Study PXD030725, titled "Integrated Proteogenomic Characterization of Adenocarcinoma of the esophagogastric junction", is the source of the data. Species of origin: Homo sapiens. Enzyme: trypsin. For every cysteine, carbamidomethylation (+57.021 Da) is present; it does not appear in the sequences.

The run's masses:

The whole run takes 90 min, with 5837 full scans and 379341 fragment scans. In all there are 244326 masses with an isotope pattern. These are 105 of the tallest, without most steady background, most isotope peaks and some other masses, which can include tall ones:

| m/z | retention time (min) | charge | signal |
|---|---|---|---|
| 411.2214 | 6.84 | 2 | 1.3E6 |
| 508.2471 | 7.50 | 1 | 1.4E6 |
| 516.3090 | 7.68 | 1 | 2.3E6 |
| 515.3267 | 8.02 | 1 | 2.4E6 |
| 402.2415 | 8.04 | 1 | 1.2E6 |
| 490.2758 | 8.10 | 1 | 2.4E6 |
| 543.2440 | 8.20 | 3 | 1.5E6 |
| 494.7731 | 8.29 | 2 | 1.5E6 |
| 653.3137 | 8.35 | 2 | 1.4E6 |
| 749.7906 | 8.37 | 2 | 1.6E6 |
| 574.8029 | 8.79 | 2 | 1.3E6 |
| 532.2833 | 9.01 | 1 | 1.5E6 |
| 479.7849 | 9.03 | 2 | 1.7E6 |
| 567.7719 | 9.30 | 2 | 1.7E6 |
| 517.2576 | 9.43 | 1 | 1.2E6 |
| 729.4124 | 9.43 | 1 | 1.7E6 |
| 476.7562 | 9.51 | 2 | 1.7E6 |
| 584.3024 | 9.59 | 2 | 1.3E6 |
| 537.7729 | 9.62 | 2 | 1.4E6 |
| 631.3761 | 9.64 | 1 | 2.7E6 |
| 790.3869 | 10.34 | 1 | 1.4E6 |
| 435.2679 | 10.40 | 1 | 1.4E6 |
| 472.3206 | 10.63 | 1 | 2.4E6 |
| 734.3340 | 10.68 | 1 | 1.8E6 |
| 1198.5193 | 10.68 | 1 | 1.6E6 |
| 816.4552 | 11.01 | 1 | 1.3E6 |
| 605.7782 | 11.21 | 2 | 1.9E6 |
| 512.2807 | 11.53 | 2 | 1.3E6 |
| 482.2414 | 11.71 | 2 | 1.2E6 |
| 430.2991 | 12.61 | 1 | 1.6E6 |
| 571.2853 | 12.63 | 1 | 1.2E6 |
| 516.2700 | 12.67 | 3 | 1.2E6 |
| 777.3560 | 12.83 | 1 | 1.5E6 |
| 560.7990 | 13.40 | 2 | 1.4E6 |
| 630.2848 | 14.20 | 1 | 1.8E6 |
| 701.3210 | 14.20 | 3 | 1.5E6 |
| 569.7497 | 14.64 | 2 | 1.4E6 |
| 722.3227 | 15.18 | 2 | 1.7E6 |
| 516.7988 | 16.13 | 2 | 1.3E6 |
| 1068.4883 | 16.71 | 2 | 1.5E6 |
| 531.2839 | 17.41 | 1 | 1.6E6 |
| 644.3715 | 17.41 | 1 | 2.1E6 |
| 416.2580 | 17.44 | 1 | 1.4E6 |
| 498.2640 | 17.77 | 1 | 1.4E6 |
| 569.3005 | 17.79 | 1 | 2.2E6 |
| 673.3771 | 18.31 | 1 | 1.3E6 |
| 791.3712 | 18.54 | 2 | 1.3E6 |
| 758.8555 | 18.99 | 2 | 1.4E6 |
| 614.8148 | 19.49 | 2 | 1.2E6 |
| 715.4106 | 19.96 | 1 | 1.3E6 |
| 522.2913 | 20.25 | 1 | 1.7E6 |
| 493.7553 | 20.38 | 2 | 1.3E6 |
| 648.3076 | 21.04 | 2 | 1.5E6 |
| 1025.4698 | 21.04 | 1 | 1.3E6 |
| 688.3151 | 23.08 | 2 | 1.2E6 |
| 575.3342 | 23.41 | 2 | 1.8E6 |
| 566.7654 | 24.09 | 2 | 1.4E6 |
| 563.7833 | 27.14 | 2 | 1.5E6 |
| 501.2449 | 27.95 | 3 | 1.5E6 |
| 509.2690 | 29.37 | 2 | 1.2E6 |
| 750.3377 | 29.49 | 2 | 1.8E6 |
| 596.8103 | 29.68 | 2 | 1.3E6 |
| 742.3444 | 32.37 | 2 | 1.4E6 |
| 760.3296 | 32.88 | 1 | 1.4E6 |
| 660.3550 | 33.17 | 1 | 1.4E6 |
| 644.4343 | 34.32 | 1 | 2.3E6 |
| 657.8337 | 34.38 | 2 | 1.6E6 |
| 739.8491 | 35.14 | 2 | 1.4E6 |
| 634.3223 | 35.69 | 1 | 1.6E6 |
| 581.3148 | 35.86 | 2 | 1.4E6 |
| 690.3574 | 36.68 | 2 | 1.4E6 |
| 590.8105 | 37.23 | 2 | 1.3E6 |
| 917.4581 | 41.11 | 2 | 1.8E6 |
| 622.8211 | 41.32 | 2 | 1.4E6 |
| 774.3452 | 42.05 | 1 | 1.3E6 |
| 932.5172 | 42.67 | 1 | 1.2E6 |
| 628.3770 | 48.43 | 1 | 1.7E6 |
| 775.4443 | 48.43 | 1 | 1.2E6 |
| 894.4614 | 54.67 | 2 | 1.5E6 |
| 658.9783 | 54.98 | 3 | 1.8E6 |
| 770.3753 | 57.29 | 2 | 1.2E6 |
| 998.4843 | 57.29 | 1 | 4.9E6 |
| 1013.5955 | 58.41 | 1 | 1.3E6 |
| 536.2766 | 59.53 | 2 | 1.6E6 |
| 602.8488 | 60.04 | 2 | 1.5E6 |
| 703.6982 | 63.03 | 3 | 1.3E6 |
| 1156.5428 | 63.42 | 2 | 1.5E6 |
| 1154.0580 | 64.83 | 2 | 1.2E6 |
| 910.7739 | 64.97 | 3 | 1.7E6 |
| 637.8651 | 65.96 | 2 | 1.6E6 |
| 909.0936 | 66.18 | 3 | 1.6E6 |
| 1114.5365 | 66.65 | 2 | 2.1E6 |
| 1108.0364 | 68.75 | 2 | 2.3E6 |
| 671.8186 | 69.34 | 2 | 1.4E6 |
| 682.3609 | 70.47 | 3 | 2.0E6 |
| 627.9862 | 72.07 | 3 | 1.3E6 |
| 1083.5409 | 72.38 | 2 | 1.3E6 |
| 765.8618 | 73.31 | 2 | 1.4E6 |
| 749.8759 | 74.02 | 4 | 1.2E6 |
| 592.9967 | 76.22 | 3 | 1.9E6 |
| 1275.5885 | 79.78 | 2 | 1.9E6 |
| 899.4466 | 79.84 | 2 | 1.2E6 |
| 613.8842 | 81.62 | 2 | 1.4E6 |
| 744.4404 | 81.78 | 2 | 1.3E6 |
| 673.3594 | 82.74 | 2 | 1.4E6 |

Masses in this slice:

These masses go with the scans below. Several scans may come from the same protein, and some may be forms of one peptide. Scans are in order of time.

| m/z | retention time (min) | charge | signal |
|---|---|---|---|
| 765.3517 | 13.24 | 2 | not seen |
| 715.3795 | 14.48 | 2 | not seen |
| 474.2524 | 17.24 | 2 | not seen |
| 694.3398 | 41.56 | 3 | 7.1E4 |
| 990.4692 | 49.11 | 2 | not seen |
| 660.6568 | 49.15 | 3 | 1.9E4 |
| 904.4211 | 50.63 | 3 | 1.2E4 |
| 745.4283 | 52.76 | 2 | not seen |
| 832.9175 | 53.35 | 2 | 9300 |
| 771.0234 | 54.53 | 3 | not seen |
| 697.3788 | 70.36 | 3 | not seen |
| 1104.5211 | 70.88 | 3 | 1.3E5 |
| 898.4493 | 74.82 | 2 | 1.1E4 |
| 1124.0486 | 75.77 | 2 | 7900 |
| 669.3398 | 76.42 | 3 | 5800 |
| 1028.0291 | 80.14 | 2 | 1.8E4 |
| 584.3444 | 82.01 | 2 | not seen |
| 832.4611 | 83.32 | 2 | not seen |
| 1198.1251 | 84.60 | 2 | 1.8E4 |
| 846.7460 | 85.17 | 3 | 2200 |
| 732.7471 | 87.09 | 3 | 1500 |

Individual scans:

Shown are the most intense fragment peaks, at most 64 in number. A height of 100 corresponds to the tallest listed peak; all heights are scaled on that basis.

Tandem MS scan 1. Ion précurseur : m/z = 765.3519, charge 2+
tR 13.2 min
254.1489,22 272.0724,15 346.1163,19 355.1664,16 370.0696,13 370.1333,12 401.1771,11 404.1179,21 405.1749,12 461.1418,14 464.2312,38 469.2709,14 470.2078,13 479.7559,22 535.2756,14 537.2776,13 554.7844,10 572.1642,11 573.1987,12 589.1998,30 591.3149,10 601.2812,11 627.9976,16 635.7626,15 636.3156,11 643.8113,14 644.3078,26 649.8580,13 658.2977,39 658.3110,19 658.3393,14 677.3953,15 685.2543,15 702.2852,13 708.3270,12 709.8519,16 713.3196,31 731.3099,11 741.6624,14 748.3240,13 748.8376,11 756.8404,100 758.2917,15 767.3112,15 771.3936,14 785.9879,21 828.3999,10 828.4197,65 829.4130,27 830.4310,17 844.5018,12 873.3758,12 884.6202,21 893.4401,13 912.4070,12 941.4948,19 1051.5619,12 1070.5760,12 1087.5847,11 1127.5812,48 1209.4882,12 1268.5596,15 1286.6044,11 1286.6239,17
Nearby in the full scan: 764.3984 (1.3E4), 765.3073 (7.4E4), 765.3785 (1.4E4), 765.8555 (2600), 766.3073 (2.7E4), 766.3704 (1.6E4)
Top hit: NECGQLGLGHTESK
Estimated probability: 0.99
Peaks accounted for: 756.8404 -> prec-NH3²⁺, 828.4197 -> y_8, 464.2312 -> y_4, 589.1998 -> b_5, 404.1179 -> b_3, 941.4948 -> y_9, 346.1163 -> internal-CGQ, 658.3110 -> y_6, 1286.6239 -> y_12, 685.2543 -> b_6-NH3, 771.3936 -> y_7, 461.1418 -> b_4, 643.8113 -> y_12²⁺, 535.2756 -> y_10²⁺, 702.2852 -> b_6, 708.3270 -> y_13²⁺, 1051.5619 -> y_10-H2O, 601.2812 -> y_5, 572.1642 -> b_5-NH3, 554.7844 -> y_11-H2O²⁺

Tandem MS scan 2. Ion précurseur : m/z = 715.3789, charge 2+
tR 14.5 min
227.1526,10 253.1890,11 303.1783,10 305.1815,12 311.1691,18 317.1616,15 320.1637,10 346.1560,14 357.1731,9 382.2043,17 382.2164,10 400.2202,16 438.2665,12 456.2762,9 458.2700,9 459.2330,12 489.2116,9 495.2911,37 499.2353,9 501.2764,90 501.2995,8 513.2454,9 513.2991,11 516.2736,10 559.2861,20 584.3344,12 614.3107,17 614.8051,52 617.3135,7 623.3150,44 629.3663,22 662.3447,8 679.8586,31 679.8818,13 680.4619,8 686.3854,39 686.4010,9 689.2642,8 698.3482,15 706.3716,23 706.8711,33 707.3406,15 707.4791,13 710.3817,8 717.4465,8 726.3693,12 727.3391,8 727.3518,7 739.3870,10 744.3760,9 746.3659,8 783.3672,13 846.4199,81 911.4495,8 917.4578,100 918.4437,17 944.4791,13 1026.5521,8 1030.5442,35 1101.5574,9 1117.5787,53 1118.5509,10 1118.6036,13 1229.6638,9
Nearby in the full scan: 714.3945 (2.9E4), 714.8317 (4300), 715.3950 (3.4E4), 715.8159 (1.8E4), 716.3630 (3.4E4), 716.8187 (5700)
Top hit: ALQSLACGKPTQR
Estimated probability: 0.99
Peaks accounted for: 917.4578 -> y_8, 501.2764 -> y_4, 846.4199 -> y_7, 1117.5787 -> y_10, 614.8051 -> y_11-NH3²⁺, 623.3150 -> y_11²⁺, 495.2911 -> b_5-H2O, 1030.5442 -> y_9, 706.8711 -> prec-NH3²⁺, 679.8586 -> y_12²⁺, 706.3716 -> prec-H2O²⁺, 629.3663 -> y_5, 559.2861 -> y_10²⁺, 614.3107 -> y_11-H2O²⁺, 382.2043 -> b_4-H2O, 400.2202 -> b_4, 346.1560 -> internal-CGK, 783.3672 -> b_8-H2O, 726.3693 -> b_7-H2O, 459.2330 -> y_8²⁺, 584.3344 -> b_6, 513.2991 -> b_5, 303.1783 -> y_2, 744.3760 -> b_7, 686.4010 -> y_6, 727.3391 -> b_7-NH3, 1026.5521 -> b_10

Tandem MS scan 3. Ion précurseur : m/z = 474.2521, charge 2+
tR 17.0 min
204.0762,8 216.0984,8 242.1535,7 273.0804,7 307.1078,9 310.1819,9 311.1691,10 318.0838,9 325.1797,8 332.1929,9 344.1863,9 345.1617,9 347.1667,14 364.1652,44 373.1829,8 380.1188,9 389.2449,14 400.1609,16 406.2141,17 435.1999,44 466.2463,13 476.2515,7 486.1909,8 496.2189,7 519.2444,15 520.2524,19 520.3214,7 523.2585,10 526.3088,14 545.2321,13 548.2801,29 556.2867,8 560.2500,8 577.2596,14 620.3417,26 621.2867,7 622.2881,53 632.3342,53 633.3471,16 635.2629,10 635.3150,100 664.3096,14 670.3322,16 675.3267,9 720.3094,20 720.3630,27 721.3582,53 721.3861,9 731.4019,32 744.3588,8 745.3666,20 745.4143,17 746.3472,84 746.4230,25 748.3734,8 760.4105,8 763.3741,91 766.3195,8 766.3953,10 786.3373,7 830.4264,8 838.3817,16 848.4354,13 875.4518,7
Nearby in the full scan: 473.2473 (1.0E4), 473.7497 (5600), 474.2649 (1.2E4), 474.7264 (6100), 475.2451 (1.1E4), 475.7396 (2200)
Compared with scan 2, the neutral mass is about 482.25 Da lighter. Recurring here: that scan's b_7. Moved by the same mass: scan 2's y_7 to 364.1652 (y_3 here), y_8 to 435.1999 (y_4 here), y_9 to 548.2801 (y_5 here), y_10 to 635.3150 (y_6 here).
Top hit: ALQSLACGK
Estimated probability: 0.99
Peaks accounted for: 635.3150 -> y_6, 763.3741 -> y_7, 746.3472 -> y_7-NH3, 364.1652 -> y_3, 435.1999 -> y_4, 548.2801 -> y_5, 745.3666 -> y_7-H2O, 373.1829 -> y_7-H2O²⁺, 744.3588 -> b_7

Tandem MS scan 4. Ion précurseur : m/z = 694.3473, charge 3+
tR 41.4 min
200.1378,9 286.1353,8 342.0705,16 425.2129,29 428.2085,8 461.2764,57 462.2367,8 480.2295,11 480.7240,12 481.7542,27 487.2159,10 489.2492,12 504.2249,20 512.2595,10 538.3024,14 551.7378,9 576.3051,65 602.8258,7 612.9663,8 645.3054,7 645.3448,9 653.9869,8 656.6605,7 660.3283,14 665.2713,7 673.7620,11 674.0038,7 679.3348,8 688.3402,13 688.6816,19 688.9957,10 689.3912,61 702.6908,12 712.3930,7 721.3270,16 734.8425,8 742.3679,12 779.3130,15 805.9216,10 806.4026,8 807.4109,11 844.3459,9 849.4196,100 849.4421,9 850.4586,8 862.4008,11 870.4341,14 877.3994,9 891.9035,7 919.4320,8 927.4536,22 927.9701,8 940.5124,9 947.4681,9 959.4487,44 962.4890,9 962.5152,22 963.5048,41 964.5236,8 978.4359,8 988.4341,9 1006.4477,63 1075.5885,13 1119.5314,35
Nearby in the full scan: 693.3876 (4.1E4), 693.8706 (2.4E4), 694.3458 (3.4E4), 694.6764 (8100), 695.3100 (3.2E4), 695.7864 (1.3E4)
Top hit: NLNEKDYELLCLDGTRK
Estimated probability: 0.90
Peaks accounted for: 849.4196 -> y_7, 576.3051 -> y_5, 1006.4477 -> b_8, 689.3912 -> y_6, 461.2764 -> y_4, 959.4487 -> b_16-NH3²⁺, 1119.5314 -> b_9, 425.2129 -> y_7²⁺, 481.7542 -> y_8²⁺, 962.5152 -> y_8, 927.4536 -> y_15²⁺, 688.6816 -> prec-NH3³⁺, 870.4341 -> y_14²⁺, 538.3024 -> y_9²⁺, 688.3402 -> prec-H2O³⁺, 1075.5885 -> y_9, 805.9216 -> y_13²⁺, 487.2159 -> internal-NEKD, 988.4341 -> b_8-H2O, 877.3994 -> b_7, 200.1378 -> a_2, 602.8258 -> y_10²⁺

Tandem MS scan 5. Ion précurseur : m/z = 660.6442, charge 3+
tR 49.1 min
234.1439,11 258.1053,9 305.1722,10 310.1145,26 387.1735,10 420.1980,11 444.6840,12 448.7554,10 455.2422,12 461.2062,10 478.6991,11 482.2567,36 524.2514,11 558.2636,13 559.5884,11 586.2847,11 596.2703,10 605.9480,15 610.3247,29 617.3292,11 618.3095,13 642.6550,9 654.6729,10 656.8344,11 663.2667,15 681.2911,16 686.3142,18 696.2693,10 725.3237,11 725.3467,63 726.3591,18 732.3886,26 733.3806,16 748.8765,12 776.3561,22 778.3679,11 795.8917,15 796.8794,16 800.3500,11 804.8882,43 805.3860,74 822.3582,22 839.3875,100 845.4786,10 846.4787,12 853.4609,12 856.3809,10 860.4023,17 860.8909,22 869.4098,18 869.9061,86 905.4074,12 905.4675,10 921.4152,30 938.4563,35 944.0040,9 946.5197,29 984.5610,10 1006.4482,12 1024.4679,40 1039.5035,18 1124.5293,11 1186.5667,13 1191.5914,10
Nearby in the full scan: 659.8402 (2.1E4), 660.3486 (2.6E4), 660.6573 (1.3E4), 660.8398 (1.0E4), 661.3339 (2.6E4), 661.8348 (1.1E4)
Top hit: EIEN[+0.9840]GHIFTVNDQFTSK
Estimated probability: 0.95
Peaks accounted for: 839.3875 -> y_7, 805.3860 -> y_14²⁺ isotope, 725.3467 -> y_6, 804.8882 -> y_14²⁺, 1024.4679 -> b_9-H2O, 482.2567 -> y_4, 938.4563 -> y_8, 921.4152 -> y_8-NH3, 610.3247 -> y_5, 310.1145 -> internal-N[+0.9840]GH, 860.8909 -> y_15-NH3²⁺, 776.3561 -> b_7-H2O, 822.3582 -> y_7-NH3, 1039.5035 -> y_9, 869.4098 -> y_15²⁺, 860.4023 -> y_15-H2O²⁺, 681.2911 -> b_6, 663.2667 -> b_6-H2O, 795.8917 -> y_14-H2O²⁺, 1186.5667 -> y_10, 455.2422 -> internal-GHIF, 1124.5293 -> b_10-NH3, 234.1439 -> y_2, 420.1980 -> y_7²⁺

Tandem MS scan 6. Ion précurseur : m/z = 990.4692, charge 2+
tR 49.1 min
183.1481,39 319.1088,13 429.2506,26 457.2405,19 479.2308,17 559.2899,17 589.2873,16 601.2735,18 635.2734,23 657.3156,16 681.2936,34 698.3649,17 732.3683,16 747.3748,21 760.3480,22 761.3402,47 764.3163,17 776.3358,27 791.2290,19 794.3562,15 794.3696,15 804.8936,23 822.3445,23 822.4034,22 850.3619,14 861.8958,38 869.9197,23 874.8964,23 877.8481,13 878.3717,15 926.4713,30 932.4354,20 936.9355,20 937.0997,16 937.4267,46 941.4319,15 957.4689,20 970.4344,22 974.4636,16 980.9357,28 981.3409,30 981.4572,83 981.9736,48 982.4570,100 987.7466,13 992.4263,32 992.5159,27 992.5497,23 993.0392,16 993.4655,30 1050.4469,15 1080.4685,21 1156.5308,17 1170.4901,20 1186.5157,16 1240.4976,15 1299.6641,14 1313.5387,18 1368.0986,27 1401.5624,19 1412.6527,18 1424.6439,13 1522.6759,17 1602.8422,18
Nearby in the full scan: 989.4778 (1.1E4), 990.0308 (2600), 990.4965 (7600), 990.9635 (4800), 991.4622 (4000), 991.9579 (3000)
Top hit: EIEN[+0.9840]GHIFTVNDQFTSK
Estimated probability: 0.30
Alternatives: something unlisted, probability 0.70
Peaks accounted for: 981.4572 -> prec-H2O²⁺, 981.9736 -> prec-NH3²⁺, 681.2936 -> b_6, 804.8936 -> y_14²⁺, 747.3748 -> y_13²⁺, 794.3696 -> b_7, 941.4319 -> b_8, 1299.6641 -> y_11

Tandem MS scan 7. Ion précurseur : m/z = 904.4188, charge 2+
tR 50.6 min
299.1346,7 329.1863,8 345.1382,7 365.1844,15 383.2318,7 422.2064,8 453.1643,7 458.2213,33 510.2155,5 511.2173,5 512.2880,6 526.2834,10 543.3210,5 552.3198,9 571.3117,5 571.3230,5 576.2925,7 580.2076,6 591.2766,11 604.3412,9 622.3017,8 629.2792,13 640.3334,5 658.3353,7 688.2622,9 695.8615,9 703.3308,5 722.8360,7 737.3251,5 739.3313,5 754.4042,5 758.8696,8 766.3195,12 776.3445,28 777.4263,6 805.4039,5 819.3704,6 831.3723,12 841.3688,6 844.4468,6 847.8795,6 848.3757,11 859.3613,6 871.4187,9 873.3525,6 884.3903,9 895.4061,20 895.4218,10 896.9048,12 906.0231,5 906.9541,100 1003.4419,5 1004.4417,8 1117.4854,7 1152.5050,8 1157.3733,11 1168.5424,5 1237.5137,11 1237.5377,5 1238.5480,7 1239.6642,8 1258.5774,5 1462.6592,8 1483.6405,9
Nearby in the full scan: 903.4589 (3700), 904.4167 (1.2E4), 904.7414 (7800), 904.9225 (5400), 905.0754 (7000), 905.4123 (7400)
Top hit: IGSAELSFEHDAWMSK
Estimated probability: 0.99
Peaks accounted for: 458.2213 -> b_5, 365.1844 -> y_3, 629.2792 -> b_12²⁺, 831.3723 -> b_15²⁺, 848.3757 -> y_15²⁺ isotope, 895.4218 -> prec-H2O²⁺, 329.1863 -> b_4, 622.3017 -> y_5, 1462.6592 -> y_12-NH3, 345.1382 -> internal-GSAE, 658.3353 -> b_7, 819.3704 -> y_14²⁺, 847.8795 -> y_15²⁺, 1168.5424 -> b_11-H2O, 737.3251 -> y_6, 1003.4419 -> y_8, 571.3117 -> b_6, 805.4039 -> b_8, 1237.5377 -> y_10, 640.3334 -> b_7-H2O

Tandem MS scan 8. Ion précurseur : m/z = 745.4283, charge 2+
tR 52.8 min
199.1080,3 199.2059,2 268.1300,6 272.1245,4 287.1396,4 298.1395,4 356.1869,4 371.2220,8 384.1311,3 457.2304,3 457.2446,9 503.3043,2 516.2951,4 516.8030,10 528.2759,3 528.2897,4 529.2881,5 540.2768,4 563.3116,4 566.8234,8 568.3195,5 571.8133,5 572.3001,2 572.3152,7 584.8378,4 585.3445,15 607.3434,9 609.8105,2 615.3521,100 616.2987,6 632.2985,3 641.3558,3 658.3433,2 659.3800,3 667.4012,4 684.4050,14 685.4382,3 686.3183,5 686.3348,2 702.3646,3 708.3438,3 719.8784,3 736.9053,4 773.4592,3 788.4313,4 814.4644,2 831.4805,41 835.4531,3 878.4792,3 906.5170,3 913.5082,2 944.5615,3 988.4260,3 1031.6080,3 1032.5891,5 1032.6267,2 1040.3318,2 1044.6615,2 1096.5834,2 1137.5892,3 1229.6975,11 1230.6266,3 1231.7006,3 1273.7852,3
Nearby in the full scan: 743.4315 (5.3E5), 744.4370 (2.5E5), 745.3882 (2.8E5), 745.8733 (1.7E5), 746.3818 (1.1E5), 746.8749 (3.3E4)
Top hit: FIPTSIFVKPQGR
Estimated probability: 0.99
Peaks accounted for: 615.3521 -> y_11²⁺, 831.4805 -> y_7, 585.3445 -> y_5, 684.4050 -> y_6, 1229.6975 -> y_11, 457.2446 -> y_4, 566.8234 -> y_10²⁺, 568.3195 -> y_5-NH3, 516.2951 -> y_9²⁺, 736.9053 -> prec-NH3²⁺, 788.4313 -> b_7-H2O, 528.2759 -> b_5-H2O, 1031.6080 -> y_9, 641.3558 -> b_6-H2O, 659.3800 -> b_6, 944.5615 -> y_8, 199.1080 -> internal-PT, 814.4644 -> y_7-NH3

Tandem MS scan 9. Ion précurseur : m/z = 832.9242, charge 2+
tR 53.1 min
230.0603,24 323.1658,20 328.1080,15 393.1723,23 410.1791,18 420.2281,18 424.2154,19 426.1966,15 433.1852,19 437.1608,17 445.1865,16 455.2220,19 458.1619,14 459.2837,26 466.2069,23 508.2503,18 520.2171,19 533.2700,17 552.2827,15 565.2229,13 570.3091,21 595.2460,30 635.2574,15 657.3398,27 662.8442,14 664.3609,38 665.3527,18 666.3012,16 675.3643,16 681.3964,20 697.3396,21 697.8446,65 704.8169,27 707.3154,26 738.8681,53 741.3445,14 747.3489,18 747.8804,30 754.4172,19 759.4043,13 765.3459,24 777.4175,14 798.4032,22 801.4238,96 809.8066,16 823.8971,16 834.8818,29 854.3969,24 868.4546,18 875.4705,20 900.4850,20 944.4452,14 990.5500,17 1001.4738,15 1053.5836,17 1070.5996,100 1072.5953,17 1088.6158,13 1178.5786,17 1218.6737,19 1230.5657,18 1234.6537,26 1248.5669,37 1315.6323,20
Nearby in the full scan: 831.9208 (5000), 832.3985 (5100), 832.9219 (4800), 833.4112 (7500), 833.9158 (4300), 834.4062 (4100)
Top hit: AVTCYGIVHIAGEFK
Estimated probability: 0.75
Alternatives: something unlisted, probability 0.25
Peaks accounted for: 1070.5996 -> y_10, 801.4238 -> y_7, 738.8681 -> y_13-H2O²⁺, 664.3609 -> y_6, 595.2460 -> b_5, 747.8804 -> y_13²⁺, 765.3459 -> b_7, 697.3396 -> y_12²⁺, 900.4850 -> y_8, 747.3489 -> b_7-H2O, 533.2700 -> y_5-H2O, 1053.5836 -> y_10-NH3, 823.8971 -> prec-H2O²⁺, 1001.4738 -> b_9

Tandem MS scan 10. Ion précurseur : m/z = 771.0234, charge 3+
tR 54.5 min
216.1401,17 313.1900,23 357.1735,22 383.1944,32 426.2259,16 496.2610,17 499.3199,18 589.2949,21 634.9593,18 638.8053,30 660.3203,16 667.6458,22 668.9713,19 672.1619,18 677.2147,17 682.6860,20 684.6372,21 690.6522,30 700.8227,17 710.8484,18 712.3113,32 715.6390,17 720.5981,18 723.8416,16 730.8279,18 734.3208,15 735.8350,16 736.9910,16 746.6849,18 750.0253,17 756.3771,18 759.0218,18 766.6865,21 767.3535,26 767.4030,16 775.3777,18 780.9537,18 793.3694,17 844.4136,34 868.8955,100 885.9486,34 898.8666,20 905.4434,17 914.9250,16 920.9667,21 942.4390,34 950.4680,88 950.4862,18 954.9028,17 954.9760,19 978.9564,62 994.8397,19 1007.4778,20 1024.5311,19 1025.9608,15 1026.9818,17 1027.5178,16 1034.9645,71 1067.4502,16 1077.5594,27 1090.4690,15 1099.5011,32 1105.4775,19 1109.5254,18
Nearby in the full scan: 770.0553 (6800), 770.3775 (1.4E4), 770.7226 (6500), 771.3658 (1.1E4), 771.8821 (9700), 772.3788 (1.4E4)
Top hit: LENAFYEHAQTYYYTEIR
Estimated probability: 0.90
Peaks accounted for: 868.8955 -> y_13²⁺, 1034.9645 -> y_16²⁺, 844.4136 -> y_6, 942.4390 -> y_14²⁺, 1099.5011 -> y_17²⁺, 357.1735 -> b_3, 1007.4778 -> y_7, 734.3208 -> b_12²⁺, 1025.9608 -> y_16-H2O²⁺, 1090.4690 -> y_17-H2O²⁺

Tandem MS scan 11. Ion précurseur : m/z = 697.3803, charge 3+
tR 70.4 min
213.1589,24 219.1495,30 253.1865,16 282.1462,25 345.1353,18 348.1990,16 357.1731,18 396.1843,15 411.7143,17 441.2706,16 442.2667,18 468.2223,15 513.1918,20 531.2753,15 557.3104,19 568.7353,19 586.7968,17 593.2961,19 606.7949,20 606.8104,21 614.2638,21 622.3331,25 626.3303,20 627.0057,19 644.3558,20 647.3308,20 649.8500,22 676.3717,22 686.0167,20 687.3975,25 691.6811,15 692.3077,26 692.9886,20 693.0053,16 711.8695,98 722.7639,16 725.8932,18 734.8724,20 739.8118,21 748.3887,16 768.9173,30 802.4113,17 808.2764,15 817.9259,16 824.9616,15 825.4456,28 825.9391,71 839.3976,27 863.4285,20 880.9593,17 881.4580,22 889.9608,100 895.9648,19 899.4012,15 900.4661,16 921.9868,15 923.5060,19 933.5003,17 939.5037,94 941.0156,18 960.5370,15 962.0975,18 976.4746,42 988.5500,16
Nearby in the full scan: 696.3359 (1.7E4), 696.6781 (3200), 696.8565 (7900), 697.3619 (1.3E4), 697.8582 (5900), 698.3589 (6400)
Top hit: VIVENIPLHVNADLPSFGR
Estimated probability: 0.90
Peaks accounted for: 889.9608 -> y_16²⁺, 711.8695 -> y_13²⁺, 939.5037 -> y_17²⁺, 976.4746 -> y_9, 825.4456 -> y_15²⁺, 282.1462 -> y_5²⁺, 213.1589 -> b_2, 881.4580 -> y_16-NH3²⁺, 676.3717 -> y_6, 606.8104 -> y_11²⁺, 357.1731 -> internal-ENI, 880.9593 -> y_16-H2O²⁺, 348.1990 -> internal-PLH, 441.2706 -> b_4

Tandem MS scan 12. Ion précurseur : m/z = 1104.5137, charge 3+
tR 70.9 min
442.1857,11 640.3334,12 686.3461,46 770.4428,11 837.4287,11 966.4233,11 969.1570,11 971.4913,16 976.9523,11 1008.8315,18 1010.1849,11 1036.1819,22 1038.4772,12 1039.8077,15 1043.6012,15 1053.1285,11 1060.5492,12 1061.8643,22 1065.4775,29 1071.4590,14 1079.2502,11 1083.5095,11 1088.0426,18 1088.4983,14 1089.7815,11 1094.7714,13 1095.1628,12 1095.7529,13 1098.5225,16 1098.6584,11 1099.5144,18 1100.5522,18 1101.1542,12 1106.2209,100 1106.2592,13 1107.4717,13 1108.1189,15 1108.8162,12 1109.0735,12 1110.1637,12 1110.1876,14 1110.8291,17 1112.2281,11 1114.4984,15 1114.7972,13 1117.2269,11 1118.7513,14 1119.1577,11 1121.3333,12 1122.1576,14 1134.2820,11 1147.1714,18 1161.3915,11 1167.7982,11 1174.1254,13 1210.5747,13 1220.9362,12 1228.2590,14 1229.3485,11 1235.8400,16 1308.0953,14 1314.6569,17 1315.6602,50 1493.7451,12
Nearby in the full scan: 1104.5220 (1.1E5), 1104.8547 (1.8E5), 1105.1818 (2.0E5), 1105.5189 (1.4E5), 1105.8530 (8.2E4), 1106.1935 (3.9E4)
Top hit: none found

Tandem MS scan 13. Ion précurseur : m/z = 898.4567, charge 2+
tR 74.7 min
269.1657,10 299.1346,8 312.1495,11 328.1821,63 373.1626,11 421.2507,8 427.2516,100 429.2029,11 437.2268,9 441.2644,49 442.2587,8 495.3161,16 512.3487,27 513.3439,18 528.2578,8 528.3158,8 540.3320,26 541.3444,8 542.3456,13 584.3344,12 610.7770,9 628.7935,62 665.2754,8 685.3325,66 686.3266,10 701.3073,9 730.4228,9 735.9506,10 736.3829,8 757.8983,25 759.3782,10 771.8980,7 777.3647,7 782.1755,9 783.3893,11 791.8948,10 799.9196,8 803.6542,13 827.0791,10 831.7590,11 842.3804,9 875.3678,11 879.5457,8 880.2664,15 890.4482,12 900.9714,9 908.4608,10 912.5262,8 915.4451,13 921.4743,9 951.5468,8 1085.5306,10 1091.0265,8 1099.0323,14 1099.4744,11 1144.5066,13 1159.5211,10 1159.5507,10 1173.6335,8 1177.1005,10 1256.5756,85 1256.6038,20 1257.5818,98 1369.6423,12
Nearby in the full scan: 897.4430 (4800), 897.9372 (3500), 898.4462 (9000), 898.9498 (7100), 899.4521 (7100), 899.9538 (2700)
Top hit: VDLVLPEDTTEYFVR
Estimated probability: 0.90
Peaks accounted for: 427.2516 -> b_4, 1257.5818 -> y_10 isotope, 1256.5756 -> y_10, 685.3325 -> y_11²⁺, 328.1821 -> b_3, 628.7935 -> y_10²⁺, 441.2644 -> internal-DLVL, 540.3320 -> b_5, 915.4451 -> y_7, 1369.6423 -> y_11, 1159.5211 -> y_9, 421.2507 -> y_3

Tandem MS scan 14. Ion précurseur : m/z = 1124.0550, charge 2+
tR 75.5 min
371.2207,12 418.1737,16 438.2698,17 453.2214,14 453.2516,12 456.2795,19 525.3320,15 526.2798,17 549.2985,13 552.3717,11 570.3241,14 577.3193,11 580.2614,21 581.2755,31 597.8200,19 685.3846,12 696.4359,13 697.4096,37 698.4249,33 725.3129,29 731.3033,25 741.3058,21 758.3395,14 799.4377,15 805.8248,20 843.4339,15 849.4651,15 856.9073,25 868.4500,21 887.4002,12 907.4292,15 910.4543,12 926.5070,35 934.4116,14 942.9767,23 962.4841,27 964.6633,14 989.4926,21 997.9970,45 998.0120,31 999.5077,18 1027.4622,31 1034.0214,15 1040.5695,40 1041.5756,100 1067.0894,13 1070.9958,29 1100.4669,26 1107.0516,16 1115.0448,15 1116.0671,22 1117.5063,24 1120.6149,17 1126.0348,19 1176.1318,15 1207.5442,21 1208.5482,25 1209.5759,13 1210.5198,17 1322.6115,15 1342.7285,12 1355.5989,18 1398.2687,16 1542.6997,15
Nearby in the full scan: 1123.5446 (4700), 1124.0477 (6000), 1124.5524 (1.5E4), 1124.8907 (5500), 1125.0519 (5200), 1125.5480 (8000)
Top hit: LGLTAIQTQNPGFYYQQAAY
Estimated probability: 0.60
Alternatives: something unlisted, probability 0.40
Peaks accounted for: 1040.5695 -> b_10, 1208.5482 -> y_10 isotope, 1207.5442 -> y_10, 580.2614 -> y_5, 456.2795 -> b_5, 1120.6149 -> b_11-NH3, 438.2698 -> b_5-H2O, 1115.0448 -> prec-H2O²⁺

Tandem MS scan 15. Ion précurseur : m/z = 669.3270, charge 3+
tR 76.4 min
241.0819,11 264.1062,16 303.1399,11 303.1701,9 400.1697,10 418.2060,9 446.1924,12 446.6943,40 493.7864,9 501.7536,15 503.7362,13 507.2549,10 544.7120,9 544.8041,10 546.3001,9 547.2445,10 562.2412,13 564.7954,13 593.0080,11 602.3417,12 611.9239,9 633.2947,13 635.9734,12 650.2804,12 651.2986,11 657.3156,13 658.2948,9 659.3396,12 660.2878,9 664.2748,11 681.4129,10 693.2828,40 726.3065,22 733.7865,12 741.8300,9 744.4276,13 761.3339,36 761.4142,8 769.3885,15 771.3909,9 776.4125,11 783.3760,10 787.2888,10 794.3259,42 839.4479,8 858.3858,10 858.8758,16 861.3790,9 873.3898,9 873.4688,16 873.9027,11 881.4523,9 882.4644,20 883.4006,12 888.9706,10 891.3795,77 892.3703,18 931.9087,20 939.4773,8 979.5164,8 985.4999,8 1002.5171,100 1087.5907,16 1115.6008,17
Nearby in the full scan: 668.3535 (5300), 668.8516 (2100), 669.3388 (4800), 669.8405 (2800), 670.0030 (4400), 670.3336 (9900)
Top hit: LKPEYLEELPTMMQHF
Estimated probability: 0.99
Peaks accounted for: 1002.5171 -> b_8, 891.3795 -> y_7, 794.3259 -> y_6, 693.2828 -> y_5, 761.3339 -> y_12-NH3²⁺, 726.3065 -> internal-PTMMQH, 1115.6008 -> b_9, 873.4688 -> b_7, 1087.5907 -> a_9, 501.7536 -> b_8²⁺, 562.2412 -> y_4, 744.4276 -> b_6, 446.1924 -> y_7²⁺, 873.9027 -> y_14-H2O²⁺, 303.1399 -> y_2, 985.4999 -> b_8-NH3

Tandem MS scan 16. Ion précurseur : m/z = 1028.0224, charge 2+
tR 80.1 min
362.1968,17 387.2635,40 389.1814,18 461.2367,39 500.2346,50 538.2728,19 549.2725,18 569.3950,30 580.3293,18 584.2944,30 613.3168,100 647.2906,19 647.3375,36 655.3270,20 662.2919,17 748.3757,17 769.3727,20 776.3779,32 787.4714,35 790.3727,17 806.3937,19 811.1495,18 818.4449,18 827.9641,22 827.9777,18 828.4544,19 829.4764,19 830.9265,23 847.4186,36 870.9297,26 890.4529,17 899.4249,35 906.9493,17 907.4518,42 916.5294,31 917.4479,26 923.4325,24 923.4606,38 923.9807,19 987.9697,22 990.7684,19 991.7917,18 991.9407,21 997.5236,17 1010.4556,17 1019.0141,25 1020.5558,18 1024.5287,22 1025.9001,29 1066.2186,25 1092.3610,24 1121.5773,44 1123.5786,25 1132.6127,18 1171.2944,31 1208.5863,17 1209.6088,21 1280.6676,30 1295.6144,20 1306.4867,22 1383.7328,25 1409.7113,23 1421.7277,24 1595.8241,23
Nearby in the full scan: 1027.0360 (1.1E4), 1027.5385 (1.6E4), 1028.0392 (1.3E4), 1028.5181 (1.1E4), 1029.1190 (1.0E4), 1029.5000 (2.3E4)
Top hit: EIQEIFSSPACLTGSFLR
Estimated probability: 0.40
Alternatives: something unlisted, probability 0.60
Peaks accounted for: 613.3168 -> b_5, 500.2346 -> b_4, 1121.5773 -> y_10, 847.4186 -> b_7, 1019.0141 -> prec-H2O²⁺, 1024.5287 -> y_9, 906.9493 -> y_16²⁺

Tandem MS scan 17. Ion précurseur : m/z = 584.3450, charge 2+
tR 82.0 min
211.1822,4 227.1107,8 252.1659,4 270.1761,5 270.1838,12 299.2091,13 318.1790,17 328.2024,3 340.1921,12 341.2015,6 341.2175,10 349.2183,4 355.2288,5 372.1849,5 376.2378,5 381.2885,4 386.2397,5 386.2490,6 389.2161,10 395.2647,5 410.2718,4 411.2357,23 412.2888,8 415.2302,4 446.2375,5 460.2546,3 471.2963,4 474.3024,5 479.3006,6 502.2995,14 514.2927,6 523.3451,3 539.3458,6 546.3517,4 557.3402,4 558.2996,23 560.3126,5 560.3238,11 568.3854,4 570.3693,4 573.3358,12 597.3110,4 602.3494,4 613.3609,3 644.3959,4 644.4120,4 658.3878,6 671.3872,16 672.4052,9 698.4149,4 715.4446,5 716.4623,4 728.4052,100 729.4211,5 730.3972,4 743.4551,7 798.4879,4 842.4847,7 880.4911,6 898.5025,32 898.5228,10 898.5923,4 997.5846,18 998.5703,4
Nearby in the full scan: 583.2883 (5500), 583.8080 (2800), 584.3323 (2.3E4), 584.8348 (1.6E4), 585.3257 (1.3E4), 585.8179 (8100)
Top hit: GLVGIGLFALAH
Estimated probability: 0.99
Peaks accounted for: 728.4052 -> y_7, 558.2996 -> y_5, 411.2357 -> y_4, 997.5846 -> y_10, 318.1790 -> internal-GLF, 671.3872 -> y_6, 340.1921 -> y_3, 270.1838 -> b_3, 341.2175 -> internal-GIGL, 898.5228 -> y_9, 389.2161 -> internal-GLFA, 227.1107 -> y_2, 479.3006 -> b_6-H2O, 252.1659 -> b_3-H2O

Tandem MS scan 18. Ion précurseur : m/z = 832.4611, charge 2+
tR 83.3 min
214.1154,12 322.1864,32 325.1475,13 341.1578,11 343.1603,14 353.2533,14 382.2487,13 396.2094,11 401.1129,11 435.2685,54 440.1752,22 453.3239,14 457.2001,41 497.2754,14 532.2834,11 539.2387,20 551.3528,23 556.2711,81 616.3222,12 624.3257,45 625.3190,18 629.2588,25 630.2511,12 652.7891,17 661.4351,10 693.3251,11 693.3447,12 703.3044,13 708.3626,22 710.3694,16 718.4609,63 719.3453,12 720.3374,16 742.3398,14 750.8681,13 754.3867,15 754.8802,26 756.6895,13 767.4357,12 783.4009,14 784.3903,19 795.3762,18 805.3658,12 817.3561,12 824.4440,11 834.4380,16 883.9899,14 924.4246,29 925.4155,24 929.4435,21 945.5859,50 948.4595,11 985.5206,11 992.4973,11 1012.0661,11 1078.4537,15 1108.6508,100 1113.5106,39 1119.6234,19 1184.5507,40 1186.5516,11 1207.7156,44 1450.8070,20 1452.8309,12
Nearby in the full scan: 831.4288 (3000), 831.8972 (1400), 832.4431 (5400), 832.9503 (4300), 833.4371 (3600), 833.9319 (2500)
Top hit: NVENVYNLGLIIFR
Estimated probability: 0.99
Peaks accounted for: 1108.6508 -> y_9, 556.2711 -> b_5, 718.4609 -> y_6, 435.2685 -> y_3, 945.5859 -> y_8, 1207.7156 -> y_10, 457.2001 -> b_4, 322.1864 -> y_2, 440.1752 -> b_4-NH3, 929.4435 -> b_8-NH3, 539.2387 -> b_5-NH3, 1450.8070 -> y_12, 343.1603 -> b_3, 325.1475 -> b_3-H2O, 719.3453 -> b_6, 214.1154 -> b_2, 661.4351 -> y_5

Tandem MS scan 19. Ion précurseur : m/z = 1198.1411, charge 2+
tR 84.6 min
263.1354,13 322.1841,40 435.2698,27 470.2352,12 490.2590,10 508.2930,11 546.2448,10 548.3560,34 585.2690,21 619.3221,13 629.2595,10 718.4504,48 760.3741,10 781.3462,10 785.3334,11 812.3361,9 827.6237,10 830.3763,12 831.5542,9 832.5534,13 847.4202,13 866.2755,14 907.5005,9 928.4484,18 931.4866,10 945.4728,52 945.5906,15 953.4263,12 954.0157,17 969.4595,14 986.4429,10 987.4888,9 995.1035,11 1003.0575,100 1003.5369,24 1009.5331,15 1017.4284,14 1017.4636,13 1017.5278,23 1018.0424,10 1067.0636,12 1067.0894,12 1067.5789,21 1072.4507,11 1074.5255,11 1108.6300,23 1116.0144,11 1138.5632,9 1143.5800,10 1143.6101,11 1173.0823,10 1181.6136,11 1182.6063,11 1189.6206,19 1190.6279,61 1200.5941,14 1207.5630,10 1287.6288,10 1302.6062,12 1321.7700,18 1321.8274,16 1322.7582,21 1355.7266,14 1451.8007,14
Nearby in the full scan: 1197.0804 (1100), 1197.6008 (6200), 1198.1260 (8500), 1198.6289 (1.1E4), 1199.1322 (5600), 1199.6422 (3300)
Compared with scan 18, the neutral mass is about 731.36 Da heavier. Shared peaks include scan 18's y_2, y_3, y_6, y_8 and y_9. Moved by the same mass: that scan's b_2 to 945.4728 (b_8 here), b_3 to 1074.5255 (b_9 here), b_5 to 1287.6288 (b_11 here).
Top hit: VYVQQNNVENVYNLGLIIFR
Estimated probability: 0.99
Peaks accounted for: 945.4728 -> b_8, 718.4504 -> y_6, 322.1841 -> y_2, 548.3560 -> y_4, 435.2698 -> y_3, 1017.5278 -> y_17²⁺, 1108.6300 -> y_9, 1189.6206 -> prec-NH3²⁺, 928.4484 -> b_8-NH3, 1321.7700 -> y_11, 945.5906 -> y_8, 263.1354 -> b_2, 1067.0636 -> y_18²⁺, 470.2352 -> internal-VQQN, 1074.5255 -> b_9, 1287.6288 -> b_11, 490.2590 -> b_4, 831.5542 -> y_7

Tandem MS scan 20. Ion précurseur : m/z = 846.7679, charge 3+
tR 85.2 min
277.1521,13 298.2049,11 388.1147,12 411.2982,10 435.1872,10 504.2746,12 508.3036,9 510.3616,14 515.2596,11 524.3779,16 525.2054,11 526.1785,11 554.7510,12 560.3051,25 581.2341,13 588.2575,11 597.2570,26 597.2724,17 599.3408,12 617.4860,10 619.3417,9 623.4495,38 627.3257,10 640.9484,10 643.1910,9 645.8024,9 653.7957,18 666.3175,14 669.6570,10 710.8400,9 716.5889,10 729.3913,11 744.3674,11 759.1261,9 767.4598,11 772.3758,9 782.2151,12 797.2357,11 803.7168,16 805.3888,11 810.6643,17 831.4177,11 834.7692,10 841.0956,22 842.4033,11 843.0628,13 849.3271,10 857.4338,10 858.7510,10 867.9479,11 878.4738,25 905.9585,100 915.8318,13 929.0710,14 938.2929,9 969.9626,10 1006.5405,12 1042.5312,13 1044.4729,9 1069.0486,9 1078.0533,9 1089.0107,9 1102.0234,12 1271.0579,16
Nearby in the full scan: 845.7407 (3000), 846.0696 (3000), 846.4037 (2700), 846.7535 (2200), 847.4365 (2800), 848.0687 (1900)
Top hit: LPDNEVHWDSIIIQASTMIISR
Estimated probability: 0.90
Peaks accounted for: 560.3051 -> y_10²⁺, 878.4738 -> y_8, 841.0956 -> prec-NH3³⁺, 653.7957 -> b_11²⁺, 597.2724 -> b_10²⁺, 1006.5405 -> y_9, 588.2575 -> b_10-H2O²⁺, 805.3888 -> b_7, 857.4338 -> b_15-H2O²⁺

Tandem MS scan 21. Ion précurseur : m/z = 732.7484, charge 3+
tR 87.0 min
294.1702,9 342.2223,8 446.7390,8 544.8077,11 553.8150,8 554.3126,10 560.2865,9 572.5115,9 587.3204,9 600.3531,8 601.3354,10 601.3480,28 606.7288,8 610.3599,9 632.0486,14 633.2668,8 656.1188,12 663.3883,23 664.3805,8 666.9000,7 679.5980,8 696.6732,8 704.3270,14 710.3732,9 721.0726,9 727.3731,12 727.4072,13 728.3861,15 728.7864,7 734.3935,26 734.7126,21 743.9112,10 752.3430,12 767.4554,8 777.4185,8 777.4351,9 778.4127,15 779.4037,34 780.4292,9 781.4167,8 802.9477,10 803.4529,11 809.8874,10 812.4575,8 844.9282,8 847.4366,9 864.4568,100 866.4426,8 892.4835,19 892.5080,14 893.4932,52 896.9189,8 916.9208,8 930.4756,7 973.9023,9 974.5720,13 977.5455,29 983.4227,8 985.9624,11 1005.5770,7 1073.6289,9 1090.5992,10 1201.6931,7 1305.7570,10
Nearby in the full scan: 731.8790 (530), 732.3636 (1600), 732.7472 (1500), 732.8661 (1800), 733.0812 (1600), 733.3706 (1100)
Top hit: NVVHSEIIITLLSNAVAQFK
Estimated probability: 0.90
Peaks accounted for: 864.4568 -> y_8, 779.4037 -> b_7, 977.5455 -> y_9, 601.3480 -> b_11-H2O²⁺, 663.3883 -> y_6, 892.4835 -> b_8, 544.8077 -> b_10-H2O²⁺, 803.4529 -> b_15²⁺ isotope, 554.3126 -> b_10²⁺ isotope, 802.9477 -> b_15²⁺, 847.4366 -> y_8-NH3, 610.3599 -> b_11²⁺, 777.4185 -> y_7, 553.8150 -> b_10²⁺, 666.9000 -> b_12²⁺, 1201.6931 -> b_11-H2O, 1005.5770 -> b_9

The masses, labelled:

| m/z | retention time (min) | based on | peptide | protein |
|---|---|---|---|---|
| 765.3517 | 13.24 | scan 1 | NECGQLGLGHTESK | HERC5 |
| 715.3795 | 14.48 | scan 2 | ALQSLACGKPTQR | CUL3 |
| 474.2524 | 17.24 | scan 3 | ALQSLACGK | CUL3 |
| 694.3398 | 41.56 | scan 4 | NLNEKDYELLCLDGTRK | - |
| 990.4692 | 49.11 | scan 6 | EIEN[+0.9840]GHIFTVNDQFTSK (only a guess) | CUL3, if the peptide is right |
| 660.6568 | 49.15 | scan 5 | EIEN[+0.9840]GHIFTVNDQFTSK | CUL3 |
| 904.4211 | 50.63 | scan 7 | IGSAELSFEHDAWMSK | TRAPPC11 |
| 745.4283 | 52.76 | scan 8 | FIPTSIFVKPQGR | TRAPPC11 |
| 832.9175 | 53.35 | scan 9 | AVTCYGIVHIAGEFK (uncertain) | MMGT1, if the peptide is right |
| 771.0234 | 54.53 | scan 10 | LENAFYEHAQTYYYTEIR | TRAPPC11 |
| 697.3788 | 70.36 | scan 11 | VIVENIPLHVNADLPSFGR | TRAPPC11 |
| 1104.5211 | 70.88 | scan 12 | unlabelled | - |
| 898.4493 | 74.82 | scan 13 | VDLVLPEDTTEYFVR | MGAT3 |
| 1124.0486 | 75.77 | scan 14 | LGLTAIQTQNPGFYYQQAAY (uncertain) | TRAPPC11, if the peptide is right |
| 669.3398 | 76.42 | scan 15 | LKPEYLEELPTMMQHF | GSTM4 |
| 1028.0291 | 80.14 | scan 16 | EIQEIFSSPACLTGSFLR (only a guess) | HERC5, if the peptide is right |
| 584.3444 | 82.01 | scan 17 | GLVGIGLFALAH | MMGT1 |
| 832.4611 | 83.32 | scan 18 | NVENVYNLGLIIFR | CUL3 |
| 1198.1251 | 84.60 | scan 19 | VYVQQNNVENVYNLGLIIFR | CUL3 |
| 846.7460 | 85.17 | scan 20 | LPDNEVHWDSIIIQASTMIISR | TRAPPC11 |
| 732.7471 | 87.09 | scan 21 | NVVHSEIIITLLSNAVAQFK | TRAPPC11 |

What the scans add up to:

- Scans 2, 3, 5, 18 and 19: 5 peptides of Cullin-3 (CUL3, Q13618). These scans cover residues 129-148, 630-642 and 652-668 of its 768 residues. Scan 6 may belong here too.
- Scans 7, 8, 10, 11, 20 and 21: 6 peptides of Trafficking protein particle complex subunit 11 (TRAPPC11, Q7Z392). These scans cover residues 188-205, 306-321, 425-444, 729-750, 1007-1025 and 1111-1123 of its 1133 residues. Scan 14 may belong here too.